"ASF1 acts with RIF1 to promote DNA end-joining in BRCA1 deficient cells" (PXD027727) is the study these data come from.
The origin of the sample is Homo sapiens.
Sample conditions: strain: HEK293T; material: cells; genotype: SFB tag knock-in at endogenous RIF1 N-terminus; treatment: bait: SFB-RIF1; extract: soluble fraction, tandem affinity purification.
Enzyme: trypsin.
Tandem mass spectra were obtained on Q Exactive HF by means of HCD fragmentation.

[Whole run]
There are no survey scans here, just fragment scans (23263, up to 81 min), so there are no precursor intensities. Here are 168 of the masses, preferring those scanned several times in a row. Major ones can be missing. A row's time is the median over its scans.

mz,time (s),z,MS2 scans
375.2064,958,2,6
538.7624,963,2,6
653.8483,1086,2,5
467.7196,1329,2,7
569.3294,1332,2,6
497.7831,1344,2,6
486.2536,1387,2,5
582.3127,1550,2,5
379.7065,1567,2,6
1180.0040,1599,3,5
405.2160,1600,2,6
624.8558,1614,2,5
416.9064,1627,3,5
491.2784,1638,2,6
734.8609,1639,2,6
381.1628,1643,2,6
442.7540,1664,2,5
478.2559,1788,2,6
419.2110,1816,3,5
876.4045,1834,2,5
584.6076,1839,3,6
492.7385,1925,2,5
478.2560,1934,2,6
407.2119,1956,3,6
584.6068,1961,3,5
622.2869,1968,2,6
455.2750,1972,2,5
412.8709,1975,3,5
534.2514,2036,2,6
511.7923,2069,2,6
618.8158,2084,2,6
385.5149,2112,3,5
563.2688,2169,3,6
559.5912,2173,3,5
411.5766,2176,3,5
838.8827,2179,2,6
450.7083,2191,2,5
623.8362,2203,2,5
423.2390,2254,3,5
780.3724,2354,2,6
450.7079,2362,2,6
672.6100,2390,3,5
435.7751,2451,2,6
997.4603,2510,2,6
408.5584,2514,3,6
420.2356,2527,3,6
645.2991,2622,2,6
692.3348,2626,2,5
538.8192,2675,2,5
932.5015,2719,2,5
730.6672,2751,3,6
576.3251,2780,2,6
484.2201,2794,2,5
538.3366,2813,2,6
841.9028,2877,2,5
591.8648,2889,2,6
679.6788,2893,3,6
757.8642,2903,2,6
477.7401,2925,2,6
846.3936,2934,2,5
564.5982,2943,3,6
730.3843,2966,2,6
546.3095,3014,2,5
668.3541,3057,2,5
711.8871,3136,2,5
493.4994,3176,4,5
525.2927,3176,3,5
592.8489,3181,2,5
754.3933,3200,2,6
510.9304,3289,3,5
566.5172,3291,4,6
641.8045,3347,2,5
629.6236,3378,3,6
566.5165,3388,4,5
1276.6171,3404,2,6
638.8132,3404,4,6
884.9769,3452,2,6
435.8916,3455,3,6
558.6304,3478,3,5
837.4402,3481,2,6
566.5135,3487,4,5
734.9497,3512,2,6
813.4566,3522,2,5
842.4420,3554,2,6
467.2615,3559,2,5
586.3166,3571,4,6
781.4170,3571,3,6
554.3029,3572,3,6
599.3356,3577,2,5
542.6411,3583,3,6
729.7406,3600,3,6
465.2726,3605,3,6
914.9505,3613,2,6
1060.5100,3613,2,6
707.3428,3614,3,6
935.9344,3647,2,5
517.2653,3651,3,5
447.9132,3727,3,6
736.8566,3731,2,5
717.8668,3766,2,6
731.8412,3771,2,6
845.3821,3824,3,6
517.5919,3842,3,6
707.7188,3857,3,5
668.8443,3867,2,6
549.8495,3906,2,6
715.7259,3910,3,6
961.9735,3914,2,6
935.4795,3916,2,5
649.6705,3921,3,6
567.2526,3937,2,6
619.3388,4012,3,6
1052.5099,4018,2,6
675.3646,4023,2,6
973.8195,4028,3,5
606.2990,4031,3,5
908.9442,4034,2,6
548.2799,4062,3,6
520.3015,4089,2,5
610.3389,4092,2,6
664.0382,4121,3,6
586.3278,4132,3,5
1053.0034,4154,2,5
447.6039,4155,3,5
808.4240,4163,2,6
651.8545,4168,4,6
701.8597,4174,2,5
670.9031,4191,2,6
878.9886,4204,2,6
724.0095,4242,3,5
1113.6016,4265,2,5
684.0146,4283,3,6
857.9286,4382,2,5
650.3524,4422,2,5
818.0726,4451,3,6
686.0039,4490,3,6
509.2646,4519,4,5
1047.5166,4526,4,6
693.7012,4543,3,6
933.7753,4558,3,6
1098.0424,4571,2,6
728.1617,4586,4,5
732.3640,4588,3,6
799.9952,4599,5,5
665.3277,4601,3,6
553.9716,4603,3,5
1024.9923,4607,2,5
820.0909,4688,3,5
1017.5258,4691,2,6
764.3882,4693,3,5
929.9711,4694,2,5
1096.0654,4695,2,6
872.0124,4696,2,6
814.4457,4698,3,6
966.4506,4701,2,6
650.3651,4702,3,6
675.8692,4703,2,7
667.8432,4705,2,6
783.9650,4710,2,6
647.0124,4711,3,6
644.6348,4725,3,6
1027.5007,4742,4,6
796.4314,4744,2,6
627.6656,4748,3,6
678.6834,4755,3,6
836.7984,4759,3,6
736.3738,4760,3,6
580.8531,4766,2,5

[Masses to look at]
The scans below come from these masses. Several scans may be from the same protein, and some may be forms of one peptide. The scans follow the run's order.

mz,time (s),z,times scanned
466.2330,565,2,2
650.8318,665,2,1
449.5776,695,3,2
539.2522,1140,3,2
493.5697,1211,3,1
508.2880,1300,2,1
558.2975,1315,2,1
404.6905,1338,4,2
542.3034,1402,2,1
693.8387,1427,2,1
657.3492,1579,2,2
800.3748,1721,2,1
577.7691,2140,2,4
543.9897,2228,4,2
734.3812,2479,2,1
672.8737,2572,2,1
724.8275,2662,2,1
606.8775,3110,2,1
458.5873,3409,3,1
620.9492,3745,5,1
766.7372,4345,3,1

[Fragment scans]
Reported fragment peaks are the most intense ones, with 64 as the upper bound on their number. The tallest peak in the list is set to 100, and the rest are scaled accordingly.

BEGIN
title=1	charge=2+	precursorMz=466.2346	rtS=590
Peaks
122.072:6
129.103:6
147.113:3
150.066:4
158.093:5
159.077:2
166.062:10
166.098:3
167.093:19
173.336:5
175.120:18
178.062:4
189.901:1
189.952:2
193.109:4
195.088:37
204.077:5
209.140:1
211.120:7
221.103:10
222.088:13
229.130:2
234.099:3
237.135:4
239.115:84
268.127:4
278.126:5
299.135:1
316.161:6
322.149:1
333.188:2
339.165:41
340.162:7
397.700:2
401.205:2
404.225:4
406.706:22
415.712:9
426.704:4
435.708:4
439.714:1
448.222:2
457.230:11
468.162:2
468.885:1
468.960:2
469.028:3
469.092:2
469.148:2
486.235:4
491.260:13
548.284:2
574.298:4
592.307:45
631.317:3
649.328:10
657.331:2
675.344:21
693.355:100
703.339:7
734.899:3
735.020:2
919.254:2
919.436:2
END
Proposed peptide: THTTSASAR (high, 99%)
Protein: Phenylalanine--tRNA ligase alpha subunit (FARSA, Q9Y285)
Annotation:
| m/z | ion |
|---|---|
| 158.093 | y1-NH3 |
| 159.077 | int. SA |
| 175.120 | y1 |
| 211.120 | a2 |
| 221.103 | b2-H2O |
| 229.130 | y2-NH3 |
| 239.115 | b2 |
| 316.161 | y3-NH3 |
| 322.149 | b3-H2O |
| 333.188 | y3 |
| 340.162 | b3 |
| 404.225 | y4 |
| 406.706 | y8-H2O++ |
| 415.712 | y8++ |
| 457.230 | prec-H2O++ |
| 491.260 | y5 |
| 574.298 | y6-H2O |
| 592.307 | y6 |
| 675.344 | y7-H2O |
| 693.355 | y7 |

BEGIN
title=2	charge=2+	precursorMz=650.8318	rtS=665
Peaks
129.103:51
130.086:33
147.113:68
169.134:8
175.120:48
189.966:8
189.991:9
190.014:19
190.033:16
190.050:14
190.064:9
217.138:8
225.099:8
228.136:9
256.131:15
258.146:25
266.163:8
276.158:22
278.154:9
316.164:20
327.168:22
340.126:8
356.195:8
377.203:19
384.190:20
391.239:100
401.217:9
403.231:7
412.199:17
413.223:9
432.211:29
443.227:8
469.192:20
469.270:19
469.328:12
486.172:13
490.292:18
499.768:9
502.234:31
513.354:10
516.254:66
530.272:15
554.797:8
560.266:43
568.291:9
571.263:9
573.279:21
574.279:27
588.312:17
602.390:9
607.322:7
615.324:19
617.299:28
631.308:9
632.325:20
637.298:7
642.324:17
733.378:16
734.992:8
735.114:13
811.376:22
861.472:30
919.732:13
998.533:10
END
Proposed peptide: SSQHKQDLTEK (high, 99%)
Protein: Cytoskeleton-associated protein 4 (CKAP4, Q07065)
Annotation:
| m/z | ion |
|---|---|
| 129.103 | y1-H2O |
| 130.086 | y1-NH3 |
| 147.113 | y1 |
| 258.146 | y2-H2O |
| 276.158 | y2 |
| 377.203 | y3 |
| 490.292 | y4 |
| 499.768 | y8++ |
| 554.797 | y9-H2O++ |
| 568.291 | b5 |
| 607.322 | y10++ |
| 642.324 | prec-NH3++ |
| 733.378 | y6 |
| 811.376 | b7 |
| 861.472 | y7 |
| 998.533 | y8 |

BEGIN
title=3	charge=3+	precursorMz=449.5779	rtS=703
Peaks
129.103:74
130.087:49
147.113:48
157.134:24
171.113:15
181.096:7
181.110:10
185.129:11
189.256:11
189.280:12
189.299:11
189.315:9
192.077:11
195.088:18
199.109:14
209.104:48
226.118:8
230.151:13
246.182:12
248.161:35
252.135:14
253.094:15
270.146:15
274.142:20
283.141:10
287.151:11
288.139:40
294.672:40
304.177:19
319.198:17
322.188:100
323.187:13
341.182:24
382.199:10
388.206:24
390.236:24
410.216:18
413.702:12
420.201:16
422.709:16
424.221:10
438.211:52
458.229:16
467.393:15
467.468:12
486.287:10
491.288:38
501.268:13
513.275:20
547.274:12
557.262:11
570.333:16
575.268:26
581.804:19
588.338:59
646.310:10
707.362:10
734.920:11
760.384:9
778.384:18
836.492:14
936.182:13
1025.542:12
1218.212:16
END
Proposed peptide: HLAAHQGGRPFR (very low, 25%); or ALREENRMLSK (very low, 5%)
Another sequence also explains some of the peaks.
Protein: Zinc finger protein 865 (ZNF865, P0CJ78), if the peptide is right
Annotation for the first candidate:
| m/z | ion |
|---|---|
| 304.177 | b3-H2O |
| 322.188 | b3 |
| 513.275 | b10++ |
| 1025.542 | b10 |

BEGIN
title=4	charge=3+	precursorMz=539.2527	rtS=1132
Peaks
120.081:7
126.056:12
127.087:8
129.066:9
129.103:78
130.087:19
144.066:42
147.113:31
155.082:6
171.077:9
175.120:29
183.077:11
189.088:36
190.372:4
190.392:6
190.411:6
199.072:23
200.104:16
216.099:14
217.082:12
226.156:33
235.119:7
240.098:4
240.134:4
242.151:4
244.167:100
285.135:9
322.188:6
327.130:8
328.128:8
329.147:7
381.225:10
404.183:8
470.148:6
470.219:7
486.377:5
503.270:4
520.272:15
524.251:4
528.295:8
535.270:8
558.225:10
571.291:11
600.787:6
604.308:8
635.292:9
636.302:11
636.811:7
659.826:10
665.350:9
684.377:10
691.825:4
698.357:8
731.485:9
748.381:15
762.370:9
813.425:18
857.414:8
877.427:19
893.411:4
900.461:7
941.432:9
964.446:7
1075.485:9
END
Proposed peptide: DTQAMKEM[+15.9949]HFHPK (high, 99%)
Protein: Pyruvate carboxylase, mitochondrial (PC, P11498)
Annotation:
| m/z | ion |
|---|---|
| 120.081 | Imm-F |
| 129.103 | y1-H2O |
| 130.087 | y1-NH3 |
| 147.113 | y1 |
| 189.088 | a2 |
| 199.072 | b2-H2O |
| 217.082 | b2 |
| 226.156 | y2-H2O |
| 244.167 | y2 |
| 327.130 | b3-H2O |
| 381.225 | y3 |
| 503.270 | y8-CH4SO++ |
| 528.295 | y4 |
| 535.270 | y8++ |
| 600.787 | y9++ |
| 604.308 | y10-CH4SO++ |
| 636.302 | y10++ |
| 665.350 | y5 |
| 691.825 | y11-NH3++ |
| 877.427 | y7-CH4SO |
| 941.432 | y7 |

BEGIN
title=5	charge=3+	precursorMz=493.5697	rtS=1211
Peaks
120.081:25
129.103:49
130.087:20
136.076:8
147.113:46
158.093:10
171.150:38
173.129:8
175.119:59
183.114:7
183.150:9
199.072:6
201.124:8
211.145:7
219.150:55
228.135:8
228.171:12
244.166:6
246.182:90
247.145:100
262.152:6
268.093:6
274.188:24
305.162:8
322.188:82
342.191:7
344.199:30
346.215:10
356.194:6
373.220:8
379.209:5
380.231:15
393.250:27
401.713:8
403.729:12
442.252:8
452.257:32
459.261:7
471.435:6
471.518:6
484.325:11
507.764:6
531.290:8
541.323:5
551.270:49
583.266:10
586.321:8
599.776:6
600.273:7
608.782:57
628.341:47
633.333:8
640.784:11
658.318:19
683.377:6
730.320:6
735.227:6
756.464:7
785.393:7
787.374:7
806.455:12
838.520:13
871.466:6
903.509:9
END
Proposed peptide: VVDSM[+15.9949]EDEVQRR (fairly high, 90%)
Protein: Phenylalanine--tRNA ligase alpha subunit (FARSA, Q9Y285)
Annotation:
| m/z | ion |
|---|---|
| 158.093 | y1-NH3 |
| 171.150 | a2 |
| 175.119 | y1 |
| 344.199 | y5++ |
| 401.713 | y6++ |
| 442.252 | y3-NH3 |
| 541.323 | y4-NH3 |
| 551.270 | y9-CH4SO++ |
| 583.266 | y9++ |
| 608.782 | y10-CH4SO++ |
| 640.784 | y10++ |
| 785.393 | y6-NH3 |

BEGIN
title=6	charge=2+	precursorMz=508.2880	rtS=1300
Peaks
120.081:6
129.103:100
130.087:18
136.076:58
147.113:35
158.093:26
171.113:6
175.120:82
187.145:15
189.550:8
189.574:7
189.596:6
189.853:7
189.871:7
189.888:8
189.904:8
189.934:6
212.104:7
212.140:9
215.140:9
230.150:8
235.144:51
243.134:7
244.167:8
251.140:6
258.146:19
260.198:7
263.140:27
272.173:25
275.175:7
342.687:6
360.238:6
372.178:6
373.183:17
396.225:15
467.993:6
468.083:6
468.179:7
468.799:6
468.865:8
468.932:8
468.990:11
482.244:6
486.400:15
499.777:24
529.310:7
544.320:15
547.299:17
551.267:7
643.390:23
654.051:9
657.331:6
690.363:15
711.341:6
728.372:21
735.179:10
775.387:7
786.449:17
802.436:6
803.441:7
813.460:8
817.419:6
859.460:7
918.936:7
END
Proposed peptide: RTDVGAGALR (high, 99%)
Protein: TP53-binding protein 1 (TP53BP1, Q12888)
Annotation:
| m/z | ion |
|---|---|
| 158.093 | y1-NH3 |
| 175.120 | y1 |
| 373.183 | b3 |
| 499.777 | prec-NH3++ |
| 544.320 | y6 |
| 643.390 | y7 |
| 657.331 | b7 |
| 711.341 | b8-NH3 |
| 728.372 | b8 |
| 859.460 | y9 |

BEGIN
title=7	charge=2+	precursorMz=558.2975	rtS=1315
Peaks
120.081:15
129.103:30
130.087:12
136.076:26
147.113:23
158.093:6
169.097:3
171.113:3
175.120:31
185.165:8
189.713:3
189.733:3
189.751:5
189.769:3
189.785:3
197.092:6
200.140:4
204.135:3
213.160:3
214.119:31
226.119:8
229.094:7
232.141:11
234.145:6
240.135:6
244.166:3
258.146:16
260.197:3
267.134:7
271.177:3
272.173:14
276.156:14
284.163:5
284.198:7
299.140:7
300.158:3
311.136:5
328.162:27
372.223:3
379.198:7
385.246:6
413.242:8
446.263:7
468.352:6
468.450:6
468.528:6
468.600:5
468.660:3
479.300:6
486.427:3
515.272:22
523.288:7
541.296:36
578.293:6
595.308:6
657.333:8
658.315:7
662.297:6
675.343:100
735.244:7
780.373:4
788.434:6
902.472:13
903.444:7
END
Proposed peptide: VNNIPSQSTR (high, 99%)
Protein: Breast cancer type 1 susceptibility protein (BRCA1, P38398)
Annotation:
| m/z | ion |
|---|---|
| 158.093 | y1-NH3 |
| 175.120 | y1 |
| 197.092 | b2-NH3 |
| 214.119 | b2 |
| 311.136 | b3-NH3 |
| 328.162 | b3 |
| 578.293 | y5 |
| 657.333 | y6-H2O |
| 658.315 | y6-NH3 |
| 675.343 | y6 |
| 788.434 | y7 |
| 902.472 | y8 |

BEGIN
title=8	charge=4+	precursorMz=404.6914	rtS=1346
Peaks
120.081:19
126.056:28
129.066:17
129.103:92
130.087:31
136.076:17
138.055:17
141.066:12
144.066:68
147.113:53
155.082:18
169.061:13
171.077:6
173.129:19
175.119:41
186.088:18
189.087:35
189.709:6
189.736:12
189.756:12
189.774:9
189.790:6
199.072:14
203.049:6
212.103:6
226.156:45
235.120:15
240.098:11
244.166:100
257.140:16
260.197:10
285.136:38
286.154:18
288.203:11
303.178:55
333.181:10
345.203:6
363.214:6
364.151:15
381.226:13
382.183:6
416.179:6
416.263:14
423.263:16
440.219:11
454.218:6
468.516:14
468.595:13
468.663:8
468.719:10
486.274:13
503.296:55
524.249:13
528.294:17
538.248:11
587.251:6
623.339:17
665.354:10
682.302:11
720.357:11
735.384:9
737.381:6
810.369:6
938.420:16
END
Same neutral mass as scan 4, in a different charge state, but 4 min later. The peaks in common include scan 4's y1, y2, y3, y4 and y5.
Proposed peptide: DTQAMKEM[+15.9949]HFHPK (low, 50%); or DTQAM[+15.9949]KEMHFHPK (low, 50%)
Too few site-determining ions to place the modification firmly.
Protein: Pyruvate carboxylase, mitochondrial (PC, P11498)
Annotation for the first candidate:
| m/z | ion |
|---|---|
| 120.081 | Imm-F |
| 129.103 | y1-H2O |
| 130.087 | y1-NH3 |
| 147.113 | y1 |
| 189.087 | a2 |
| 199.072 | b2-H2O |
| 226.156 | y2-H2O |
| 244.166 | y2 |
| 333.181 | y5++ |
| 363.214 | y3-H2O |
| 381.226 | y3 |
| 416.179 | b4 |
| 528.294 | y4 |
| 665.354 | y5 |

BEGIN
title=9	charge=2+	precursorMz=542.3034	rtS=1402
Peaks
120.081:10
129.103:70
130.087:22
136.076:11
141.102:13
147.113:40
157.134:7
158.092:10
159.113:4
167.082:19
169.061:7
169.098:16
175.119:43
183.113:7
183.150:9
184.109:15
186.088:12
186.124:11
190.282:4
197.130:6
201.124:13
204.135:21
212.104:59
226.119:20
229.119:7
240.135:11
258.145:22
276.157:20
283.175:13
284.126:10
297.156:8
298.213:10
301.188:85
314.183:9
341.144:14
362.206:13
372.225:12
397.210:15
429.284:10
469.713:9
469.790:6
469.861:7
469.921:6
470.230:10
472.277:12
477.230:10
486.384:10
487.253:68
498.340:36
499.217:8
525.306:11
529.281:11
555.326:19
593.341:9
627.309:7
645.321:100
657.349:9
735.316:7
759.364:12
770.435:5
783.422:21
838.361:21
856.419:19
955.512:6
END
Proposed peptide: KGQIGAPMPGK (high, 99%)
Protein: Pyruvate carboxylase, mitochondrial (PC, P11498)
Annotation:
| m/z | ion |
|---|---|
| 129.103 | y1-H2O |
| 130.087 | y1-NH3 |
| 147.113 | y1 |
| 169.098 | b2-NH3 |
| 186.124 | b2 |
| 204.135 | y2 |
| 226.119 | int. GAP |
| 283.175 | y3-H2O |
| 297.156 | b3-NH3 |
| 301.188 | y3 |
| 314.183 | b3 |
| 529.281 | y5 |
| 555.326 | b6 |
| 783.422 | b8 |
| 955.512 | y10 |

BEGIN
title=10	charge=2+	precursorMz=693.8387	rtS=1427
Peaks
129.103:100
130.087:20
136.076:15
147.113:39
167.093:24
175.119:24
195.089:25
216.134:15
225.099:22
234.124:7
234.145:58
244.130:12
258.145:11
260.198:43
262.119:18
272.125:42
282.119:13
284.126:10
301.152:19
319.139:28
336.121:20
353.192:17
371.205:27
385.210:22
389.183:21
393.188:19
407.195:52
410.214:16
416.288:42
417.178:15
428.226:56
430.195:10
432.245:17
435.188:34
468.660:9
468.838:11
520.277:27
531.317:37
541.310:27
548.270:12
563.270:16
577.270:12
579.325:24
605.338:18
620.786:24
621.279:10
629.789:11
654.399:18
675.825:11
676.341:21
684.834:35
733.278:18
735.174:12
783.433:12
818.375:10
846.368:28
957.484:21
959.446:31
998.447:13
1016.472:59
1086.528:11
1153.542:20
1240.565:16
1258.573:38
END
Proposed peptide: KGDEC[+71.0371]ELLGHSK (fairly high, 90%)
Protein: Elongation factor Tu, mitochondrial (TUFM, P49411)
Annotation:
| m/z | ion |
|---|---|
| 129.103 | y1-H2O |
| 130.087 | y1-NH3 |
| 147.113 | y1 |
| 167.093 | int. GH-CO |
| 195.089 | int. GH |
| 216.134 | y2-H2O |
| 225.099 | int. HS |
| 234.145 | y2 |
| 282.119 | int. GHS |
| 284.126 | b3-NH3 |
| 301.152 | b3 |
| 353.192 | y3-H2O |
| 371.205 | y3 |
| 410.214 | y4-H2O |
| 417.178 | int. C[+71.0371]EL |
| 428.226 | y4 |
| 430.195 | b4 |
| 541.310 | y5 |
| 577.270 | b10++ |
| 620.786 | b11++ |
| 621.279 | y11-NH3++ |
| 629.789 | y11++ |
| 654.399 | y6 |
| 684.834 | prec-H2O++ |
| 733.278 | b6 |
| 783.433 | y7 |
| 818.375 | a7 |
| 846.368 | b7 |
| 957.484 | y8 |
| 959.446 | b8 |
| 1016.472 | b9 |
| 1086.528 | y9 |
| 1153.542 | b10 |
| 1240.565 | b11 |
| 1258.573 | y11 |

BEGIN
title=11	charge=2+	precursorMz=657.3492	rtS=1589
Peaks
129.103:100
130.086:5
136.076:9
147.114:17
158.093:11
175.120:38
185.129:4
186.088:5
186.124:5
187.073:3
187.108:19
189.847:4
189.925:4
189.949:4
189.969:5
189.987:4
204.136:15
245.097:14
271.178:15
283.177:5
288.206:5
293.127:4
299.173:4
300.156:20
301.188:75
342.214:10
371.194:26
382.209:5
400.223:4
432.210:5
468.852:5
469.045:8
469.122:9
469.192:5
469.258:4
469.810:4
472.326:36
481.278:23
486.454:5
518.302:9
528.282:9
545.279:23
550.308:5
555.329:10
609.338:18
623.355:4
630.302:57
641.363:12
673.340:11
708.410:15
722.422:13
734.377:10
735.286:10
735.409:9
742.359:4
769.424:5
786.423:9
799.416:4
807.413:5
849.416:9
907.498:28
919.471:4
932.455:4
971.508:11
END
Against scan 9, this peptide measures about 230.09 Da heavier. Shared peaks include that scan's y1, y2 and y3.
Proposed peptide: DVKGQIGAPM[+15.9949]PGK (high, 99%)
Protein: Pyruvate carboxylase, mitochondrial (PC, P11498)
Annotation:
| m/z | ion |
|---|---|
| 129.103 | y1-H2O |
| 130.086 | y1-NH3 |
| 147.114 | y1 |
| 186.124 | y2-H2O |
| 187.108 | a2 |
| 204.136 | y2 |
| 283.177 | y3-H2O |
| 299.173 | int. GQI |
| 301.188 | y3 |
| 382.209 | b4-H2O |
| 400.223 | b4 |
| 481.278 | y5-CH4SO |
| 518.302 | y11-CH4SO++ |
| 528.282 | b5 |
| 545.279 | y5 |
| 550.308 | y11++ |
| 609.338 | y7-CH4SO |
| 623.355 | b6-H2O |
| 641.363 | b6 |
| 673.340 | y7 |
| 722.422 | y8-CH4SO |
| 769.424 | b8 |
| 786.423 | y8 |
| 971.508 | y10 |

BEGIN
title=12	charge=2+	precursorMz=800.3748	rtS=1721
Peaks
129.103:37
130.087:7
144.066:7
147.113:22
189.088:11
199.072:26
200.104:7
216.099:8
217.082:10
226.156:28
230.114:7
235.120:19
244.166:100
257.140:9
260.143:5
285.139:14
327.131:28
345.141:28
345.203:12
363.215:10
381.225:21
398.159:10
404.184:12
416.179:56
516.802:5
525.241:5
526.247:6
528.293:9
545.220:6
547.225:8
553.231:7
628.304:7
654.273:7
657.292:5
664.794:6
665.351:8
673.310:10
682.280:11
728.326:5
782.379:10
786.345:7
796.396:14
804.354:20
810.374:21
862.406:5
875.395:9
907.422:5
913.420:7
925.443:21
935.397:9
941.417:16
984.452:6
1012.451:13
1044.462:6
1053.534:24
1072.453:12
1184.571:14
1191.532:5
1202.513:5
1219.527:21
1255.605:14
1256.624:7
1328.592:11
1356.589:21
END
Against scan 4, this peptide measures about 16.00 Da lighter. The peaks in common include scan 4's b2, y1, y2, y3, y4 and y5. Shifted by that mass, divided by the ion's charge: that scan's y7 to 925.443, y10++ to 628.304.
Proposed peptide: DTQAMKEMHFHPK (high, 99%)
Protein: Pyruvate carboxylase, mitochondrial (PC, P11498)
Annotation:
| m/z | ion |
|---|---|
| 129.103 | y1-H2O |
| 130.087 | y1-NH3 |
| 147.113 | y1 |
| 189.088 | a2 |
| 199.072 | b2-H2O |
| 200.104 | int. QA |
| 217.082 | b2 |
| 226.156 | y2-H2O |
| 230.114 | int. TQ |
| 235.120 | int. HP |
| 244.166 | y2 |
| 260.143 | int. MK |
| 327.131 | b3-H2O |
| 345.141 | b3 |
| 363.215 | y3-H2O |
| 381.225 | y3 |
| 416.179 | b4 |
| 526.247 | int. KEMH |
| 528.293 | y4 |
| 545.220 | int. EMHF |
| 547.225 | b5 |
| 628.304 | y10++ |
| 665.351 | y5 |
| 786.345 | b7-H2O |
| 796.396 | y6 |
| 804.354 | b7 |
| 907.422 | y7-H2O |
| 925.443 | y7 |
| 935.397 | b8 |
| 1044.462 | a9 |
| 1053.534 | y8 |
| 1072.453 | b9 |
| 1184.571 | y9 |
| 1191.532 | a10 |
| 1202.513 | b10-NH3 |
| 1219.527 | b10 |
| 1255.605 | y10 |
| 1328.592 | a11 |
| 1356.589 | b11 |

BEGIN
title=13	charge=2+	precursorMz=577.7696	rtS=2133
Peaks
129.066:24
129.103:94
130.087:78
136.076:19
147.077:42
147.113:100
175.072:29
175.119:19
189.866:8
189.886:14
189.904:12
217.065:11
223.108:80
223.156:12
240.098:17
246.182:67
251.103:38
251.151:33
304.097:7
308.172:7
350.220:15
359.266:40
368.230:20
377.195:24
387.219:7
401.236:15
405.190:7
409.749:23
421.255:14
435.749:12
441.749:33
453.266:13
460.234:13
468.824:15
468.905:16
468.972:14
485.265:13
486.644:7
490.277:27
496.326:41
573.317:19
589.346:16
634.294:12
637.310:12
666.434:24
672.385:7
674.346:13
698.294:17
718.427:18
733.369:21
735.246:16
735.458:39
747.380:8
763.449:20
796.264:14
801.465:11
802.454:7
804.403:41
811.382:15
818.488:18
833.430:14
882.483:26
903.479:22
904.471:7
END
Proposed peptide: unassigned

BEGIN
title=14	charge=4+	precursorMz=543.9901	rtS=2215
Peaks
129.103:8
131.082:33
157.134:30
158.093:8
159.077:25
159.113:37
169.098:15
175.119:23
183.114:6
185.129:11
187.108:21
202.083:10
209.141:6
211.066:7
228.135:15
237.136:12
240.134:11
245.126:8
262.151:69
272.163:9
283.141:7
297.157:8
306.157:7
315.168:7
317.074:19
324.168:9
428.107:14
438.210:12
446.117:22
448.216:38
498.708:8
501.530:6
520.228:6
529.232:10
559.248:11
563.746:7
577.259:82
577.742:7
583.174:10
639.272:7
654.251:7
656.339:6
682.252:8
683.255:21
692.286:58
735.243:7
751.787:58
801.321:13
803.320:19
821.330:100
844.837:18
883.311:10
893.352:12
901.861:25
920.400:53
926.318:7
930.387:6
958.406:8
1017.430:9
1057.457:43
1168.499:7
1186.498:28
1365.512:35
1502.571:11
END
Proposed peptide: none found

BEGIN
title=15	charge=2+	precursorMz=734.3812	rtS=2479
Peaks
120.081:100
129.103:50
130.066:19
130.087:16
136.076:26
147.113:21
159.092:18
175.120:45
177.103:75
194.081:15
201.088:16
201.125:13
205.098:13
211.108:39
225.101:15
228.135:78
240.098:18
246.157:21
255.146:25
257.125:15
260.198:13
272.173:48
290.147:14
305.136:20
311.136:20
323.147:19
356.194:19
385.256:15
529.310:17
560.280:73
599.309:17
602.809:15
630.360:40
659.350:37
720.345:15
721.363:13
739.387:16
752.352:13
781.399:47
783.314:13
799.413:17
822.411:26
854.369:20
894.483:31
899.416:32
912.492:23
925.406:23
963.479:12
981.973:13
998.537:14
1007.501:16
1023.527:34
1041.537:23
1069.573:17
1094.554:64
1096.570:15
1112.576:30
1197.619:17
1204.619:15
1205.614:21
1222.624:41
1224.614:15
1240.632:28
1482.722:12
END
Proposed peptide: not identified

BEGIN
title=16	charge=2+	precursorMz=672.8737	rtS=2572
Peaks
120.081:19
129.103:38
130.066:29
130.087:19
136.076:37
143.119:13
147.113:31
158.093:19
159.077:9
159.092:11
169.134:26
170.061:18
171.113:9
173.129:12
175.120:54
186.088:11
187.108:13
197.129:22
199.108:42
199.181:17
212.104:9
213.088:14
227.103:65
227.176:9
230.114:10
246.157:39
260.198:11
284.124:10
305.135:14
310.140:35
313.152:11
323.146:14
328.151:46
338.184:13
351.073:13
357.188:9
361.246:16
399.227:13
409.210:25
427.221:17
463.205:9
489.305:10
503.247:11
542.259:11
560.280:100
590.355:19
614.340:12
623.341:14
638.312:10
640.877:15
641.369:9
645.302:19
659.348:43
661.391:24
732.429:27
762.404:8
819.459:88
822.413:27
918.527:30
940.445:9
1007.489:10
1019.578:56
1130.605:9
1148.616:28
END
Proposed peptide: VPETVSAATQTIK (high, 99%)
Protein: TP53-binding protein 1 (TP53BP1, Q12888)
Annotation:
| m/z | ion |
|---|---|
| 129.103 | y1-H2O |
| 130.087 | y1-NH3 |
| 147.113 | y1 |
| 169.134 | a2 |
| 197.129 | b2 |
| 212.104 | int. SAA-H2O |
| 230.114 | int. SAA |
| 260.198 | y2 |
| 310.140 | int. PET-H2O |
| 328.151 | int. PET |
| 361.246 | y3 |
| 399.227 | a4 |
| 409.210 | b4-H2O |
| 427.221 | b4 |
| 489.305 | y4 |
| 590.355 | y5 |
| 614.340 | y12-H2O++ |
| 623.341 | y12++ |
| 661.391 | y6 |
| 732.429 | y7 |
| 819.459 | y8 |
| 918.527 | y9 |
| 1019.578 | y10 |
| 1130.605 | y11-H2O |
| 1148.616 | y11 |

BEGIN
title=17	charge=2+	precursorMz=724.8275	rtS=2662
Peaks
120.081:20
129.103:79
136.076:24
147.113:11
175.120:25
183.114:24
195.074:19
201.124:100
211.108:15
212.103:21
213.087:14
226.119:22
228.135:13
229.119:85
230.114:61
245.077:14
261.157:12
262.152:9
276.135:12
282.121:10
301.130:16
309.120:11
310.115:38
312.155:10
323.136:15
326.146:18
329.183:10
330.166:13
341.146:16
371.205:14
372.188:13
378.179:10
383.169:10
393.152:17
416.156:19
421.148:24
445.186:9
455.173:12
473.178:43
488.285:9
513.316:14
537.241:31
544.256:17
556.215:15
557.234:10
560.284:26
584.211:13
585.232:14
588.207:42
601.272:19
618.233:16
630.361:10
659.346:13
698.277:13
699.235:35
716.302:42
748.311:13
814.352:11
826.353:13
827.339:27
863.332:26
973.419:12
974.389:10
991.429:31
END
Proposed peptide: unassigned

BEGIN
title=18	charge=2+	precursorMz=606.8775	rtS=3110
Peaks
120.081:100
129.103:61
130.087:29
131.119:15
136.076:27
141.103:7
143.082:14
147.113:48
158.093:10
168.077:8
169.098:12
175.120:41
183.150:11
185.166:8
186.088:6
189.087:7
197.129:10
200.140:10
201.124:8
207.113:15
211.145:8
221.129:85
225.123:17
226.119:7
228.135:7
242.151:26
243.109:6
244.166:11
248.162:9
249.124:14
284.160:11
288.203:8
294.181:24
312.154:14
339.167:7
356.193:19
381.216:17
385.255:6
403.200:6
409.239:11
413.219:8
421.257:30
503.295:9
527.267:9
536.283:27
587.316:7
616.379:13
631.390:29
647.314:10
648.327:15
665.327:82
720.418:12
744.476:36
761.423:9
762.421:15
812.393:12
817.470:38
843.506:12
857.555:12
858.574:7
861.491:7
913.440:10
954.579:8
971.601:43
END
Proposed peptide: LQNILSQLRK (high, 99%)
Protein: Chromodomain-helicase-DNA-binding protein 1-like (CHD1L, Q86WJ1)
Annotation:
| m/z | ion |
|---|---|
| 129.103 | y1-H2O |
| 130.087 | y1-NH3 |
| 147.113 | y1 |
| 225.123 | b2-NH3 |
| 242.151 | b2 |
| 339.167 | b3-NH3 |
| 356.193 | b3 |
| 631.390 | y5 |
| 744.476 | y6 |
| 857.555 | y7 |
| 954.579 | y8-NH3 |
| 971.601 | y8 |

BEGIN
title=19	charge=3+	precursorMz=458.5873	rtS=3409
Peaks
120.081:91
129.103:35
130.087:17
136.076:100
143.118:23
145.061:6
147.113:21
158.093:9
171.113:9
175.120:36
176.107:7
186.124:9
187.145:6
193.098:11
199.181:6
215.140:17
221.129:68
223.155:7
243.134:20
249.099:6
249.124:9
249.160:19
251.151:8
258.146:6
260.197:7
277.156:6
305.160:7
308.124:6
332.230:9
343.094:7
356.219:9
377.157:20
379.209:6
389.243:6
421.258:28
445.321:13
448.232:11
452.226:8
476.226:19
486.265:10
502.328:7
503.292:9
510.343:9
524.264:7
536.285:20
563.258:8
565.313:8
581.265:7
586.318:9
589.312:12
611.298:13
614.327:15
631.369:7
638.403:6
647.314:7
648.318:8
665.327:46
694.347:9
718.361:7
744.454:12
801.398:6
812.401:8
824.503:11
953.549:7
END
Proposed peptide: SGYIESVQHILK (high, 99%)
Protein: Mitochondrial genome maintenance exonuclease 1 (MGME1, Q9BQP7)
Annotation:
| m/z | ion |
|---|---|
| 129.103 | y1-H2O |
| 130.087 | y1-NH3 |
| 136.076 | Imm-Y |
| 145.061 | b2 |
| 147.113 | y1 |
| 187.145 | y3++ |
| 260.197 | y2 |
| 308.124 | b3 |
| 379.209 | int. QHI |
| 452.226 | int. SVQH |
| 510.343 | y4 |
| 614.327 | b11++ |
| 638.403 | y5 |
| 824.503 | y7 |
| 953.549 | y8 |
Probably co-isolated: TFEDFVR/2 at m/z 457.23, with y1 175.120, b2 249.124, y3 421.258, y4 536.285, y5 665.327, y6 812.401

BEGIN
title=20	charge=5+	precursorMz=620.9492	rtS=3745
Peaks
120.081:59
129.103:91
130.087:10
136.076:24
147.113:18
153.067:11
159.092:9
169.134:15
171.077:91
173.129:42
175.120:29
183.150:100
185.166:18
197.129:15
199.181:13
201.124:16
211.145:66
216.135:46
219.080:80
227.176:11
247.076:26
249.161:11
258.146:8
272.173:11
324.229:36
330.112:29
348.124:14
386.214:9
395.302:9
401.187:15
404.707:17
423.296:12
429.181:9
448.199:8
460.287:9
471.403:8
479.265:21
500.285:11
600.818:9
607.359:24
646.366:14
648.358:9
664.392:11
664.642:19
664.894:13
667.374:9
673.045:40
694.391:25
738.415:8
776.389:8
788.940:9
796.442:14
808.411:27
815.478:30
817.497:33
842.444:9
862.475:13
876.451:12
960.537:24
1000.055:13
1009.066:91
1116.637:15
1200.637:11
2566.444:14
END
Proposed peptide: no reliable match

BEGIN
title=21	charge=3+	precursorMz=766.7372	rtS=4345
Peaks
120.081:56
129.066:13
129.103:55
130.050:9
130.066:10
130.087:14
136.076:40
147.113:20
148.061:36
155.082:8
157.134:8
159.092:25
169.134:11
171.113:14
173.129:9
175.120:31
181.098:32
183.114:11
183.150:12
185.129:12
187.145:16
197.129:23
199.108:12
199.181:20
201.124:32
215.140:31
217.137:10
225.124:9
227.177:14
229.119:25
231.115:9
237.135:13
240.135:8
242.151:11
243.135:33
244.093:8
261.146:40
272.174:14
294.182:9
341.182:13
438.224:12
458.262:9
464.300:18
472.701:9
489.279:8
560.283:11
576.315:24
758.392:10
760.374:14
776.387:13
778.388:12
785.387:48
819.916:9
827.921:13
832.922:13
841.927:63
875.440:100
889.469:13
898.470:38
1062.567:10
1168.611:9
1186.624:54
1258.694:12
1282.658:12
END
Proposed peptide: KVHVTKDMTLEGDDLILEIE (fairly high, 90%)
Protein: Pyruvate carboxylase, mitochondrial (PC, P11498)
Annotation:
| m/z | ion |
|---|---|
| 130.050 | y1-H2O |
| 148.061 | y1 |
| 243.135 | y2-H2O |
| 261.146 | y2 |
| 464.300 | b4 |
| 776.387 | b14-H2O++ |
| 785.387 | b14++ |
| 832.922 | b15-H2O++ |
| 841.927 | b15++ |
| 889.469 | b16-H2O++ |
| 898.470 | b16++ |

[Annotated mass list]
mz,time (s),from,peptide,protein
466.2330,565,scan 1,THTTSASAR,FARSA
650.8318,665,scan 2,SSQHKQDLTEK,CKAP4
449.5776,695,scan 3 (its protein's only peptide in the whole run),HLAAHQGGRPFR (only a guess),"ZNF865, if the peptide is right (rests on one peptide)"
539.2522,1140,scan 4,DTQAMKEM[+15.9949]HFHPK,PC
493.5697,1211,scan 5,VVDSM[+15.9949]EDEVQRR,FARSA
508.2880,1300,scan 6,RTDVGAGALR,TP53BP1
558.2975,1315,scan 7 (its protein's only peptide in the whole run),VNNIPSQSTR,BRCA1 (rests on one peptide)
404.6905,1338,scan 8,DTQAMKEM[+15.9949]HFHPK (site uncertain),PC
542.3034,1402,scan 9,KGQIGAPMPGK,PC
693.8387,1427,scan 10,KGDEC[+71.0371]ELLGHSK,TUFM
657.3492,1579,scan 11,DVKGQIGAPM[+15.9949]PGK,PC
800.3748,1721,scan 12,DTQAMKEMHFHPK,PC
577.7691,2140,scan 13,unknown,-
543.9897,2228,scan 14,unknown,-
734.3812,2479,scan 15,unknown,-
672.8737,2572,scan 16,VPETVSAATQTIK,TP53BP1
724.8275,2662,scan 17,unknown,-
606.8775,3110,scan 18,LQNILSQLRK,CHD1L
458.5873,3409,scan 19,SGYIESVQHILK,MGME1
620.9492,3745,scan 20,unknown,-
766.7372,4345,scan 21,KVHVTKDMTLEGDDLILEIE,PC

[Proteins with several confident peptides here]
- Scans 1 and 5: 2 peptides of Phenylalanine--tRNA ligase alpha subunit (FARSA, Q9Y285). These scans cover residues 128-139 and 326-334 of its 508 residues.
- Scans 4, 8, 9, 11, 12 and 21: 4 peptides of Pyruvate carboxylase, mitochondrial (PC, P11498). These scans cover residues 1091-1103, 1107-1119 and 1159-1178 of its 1178 residues.
- Scans 6 and 16: 2 peptides of TP53-binding protein 1 (TP53BP1, Q12888). These scans cover residues 1163-1175 and 1449-1458 of its 1972 residues.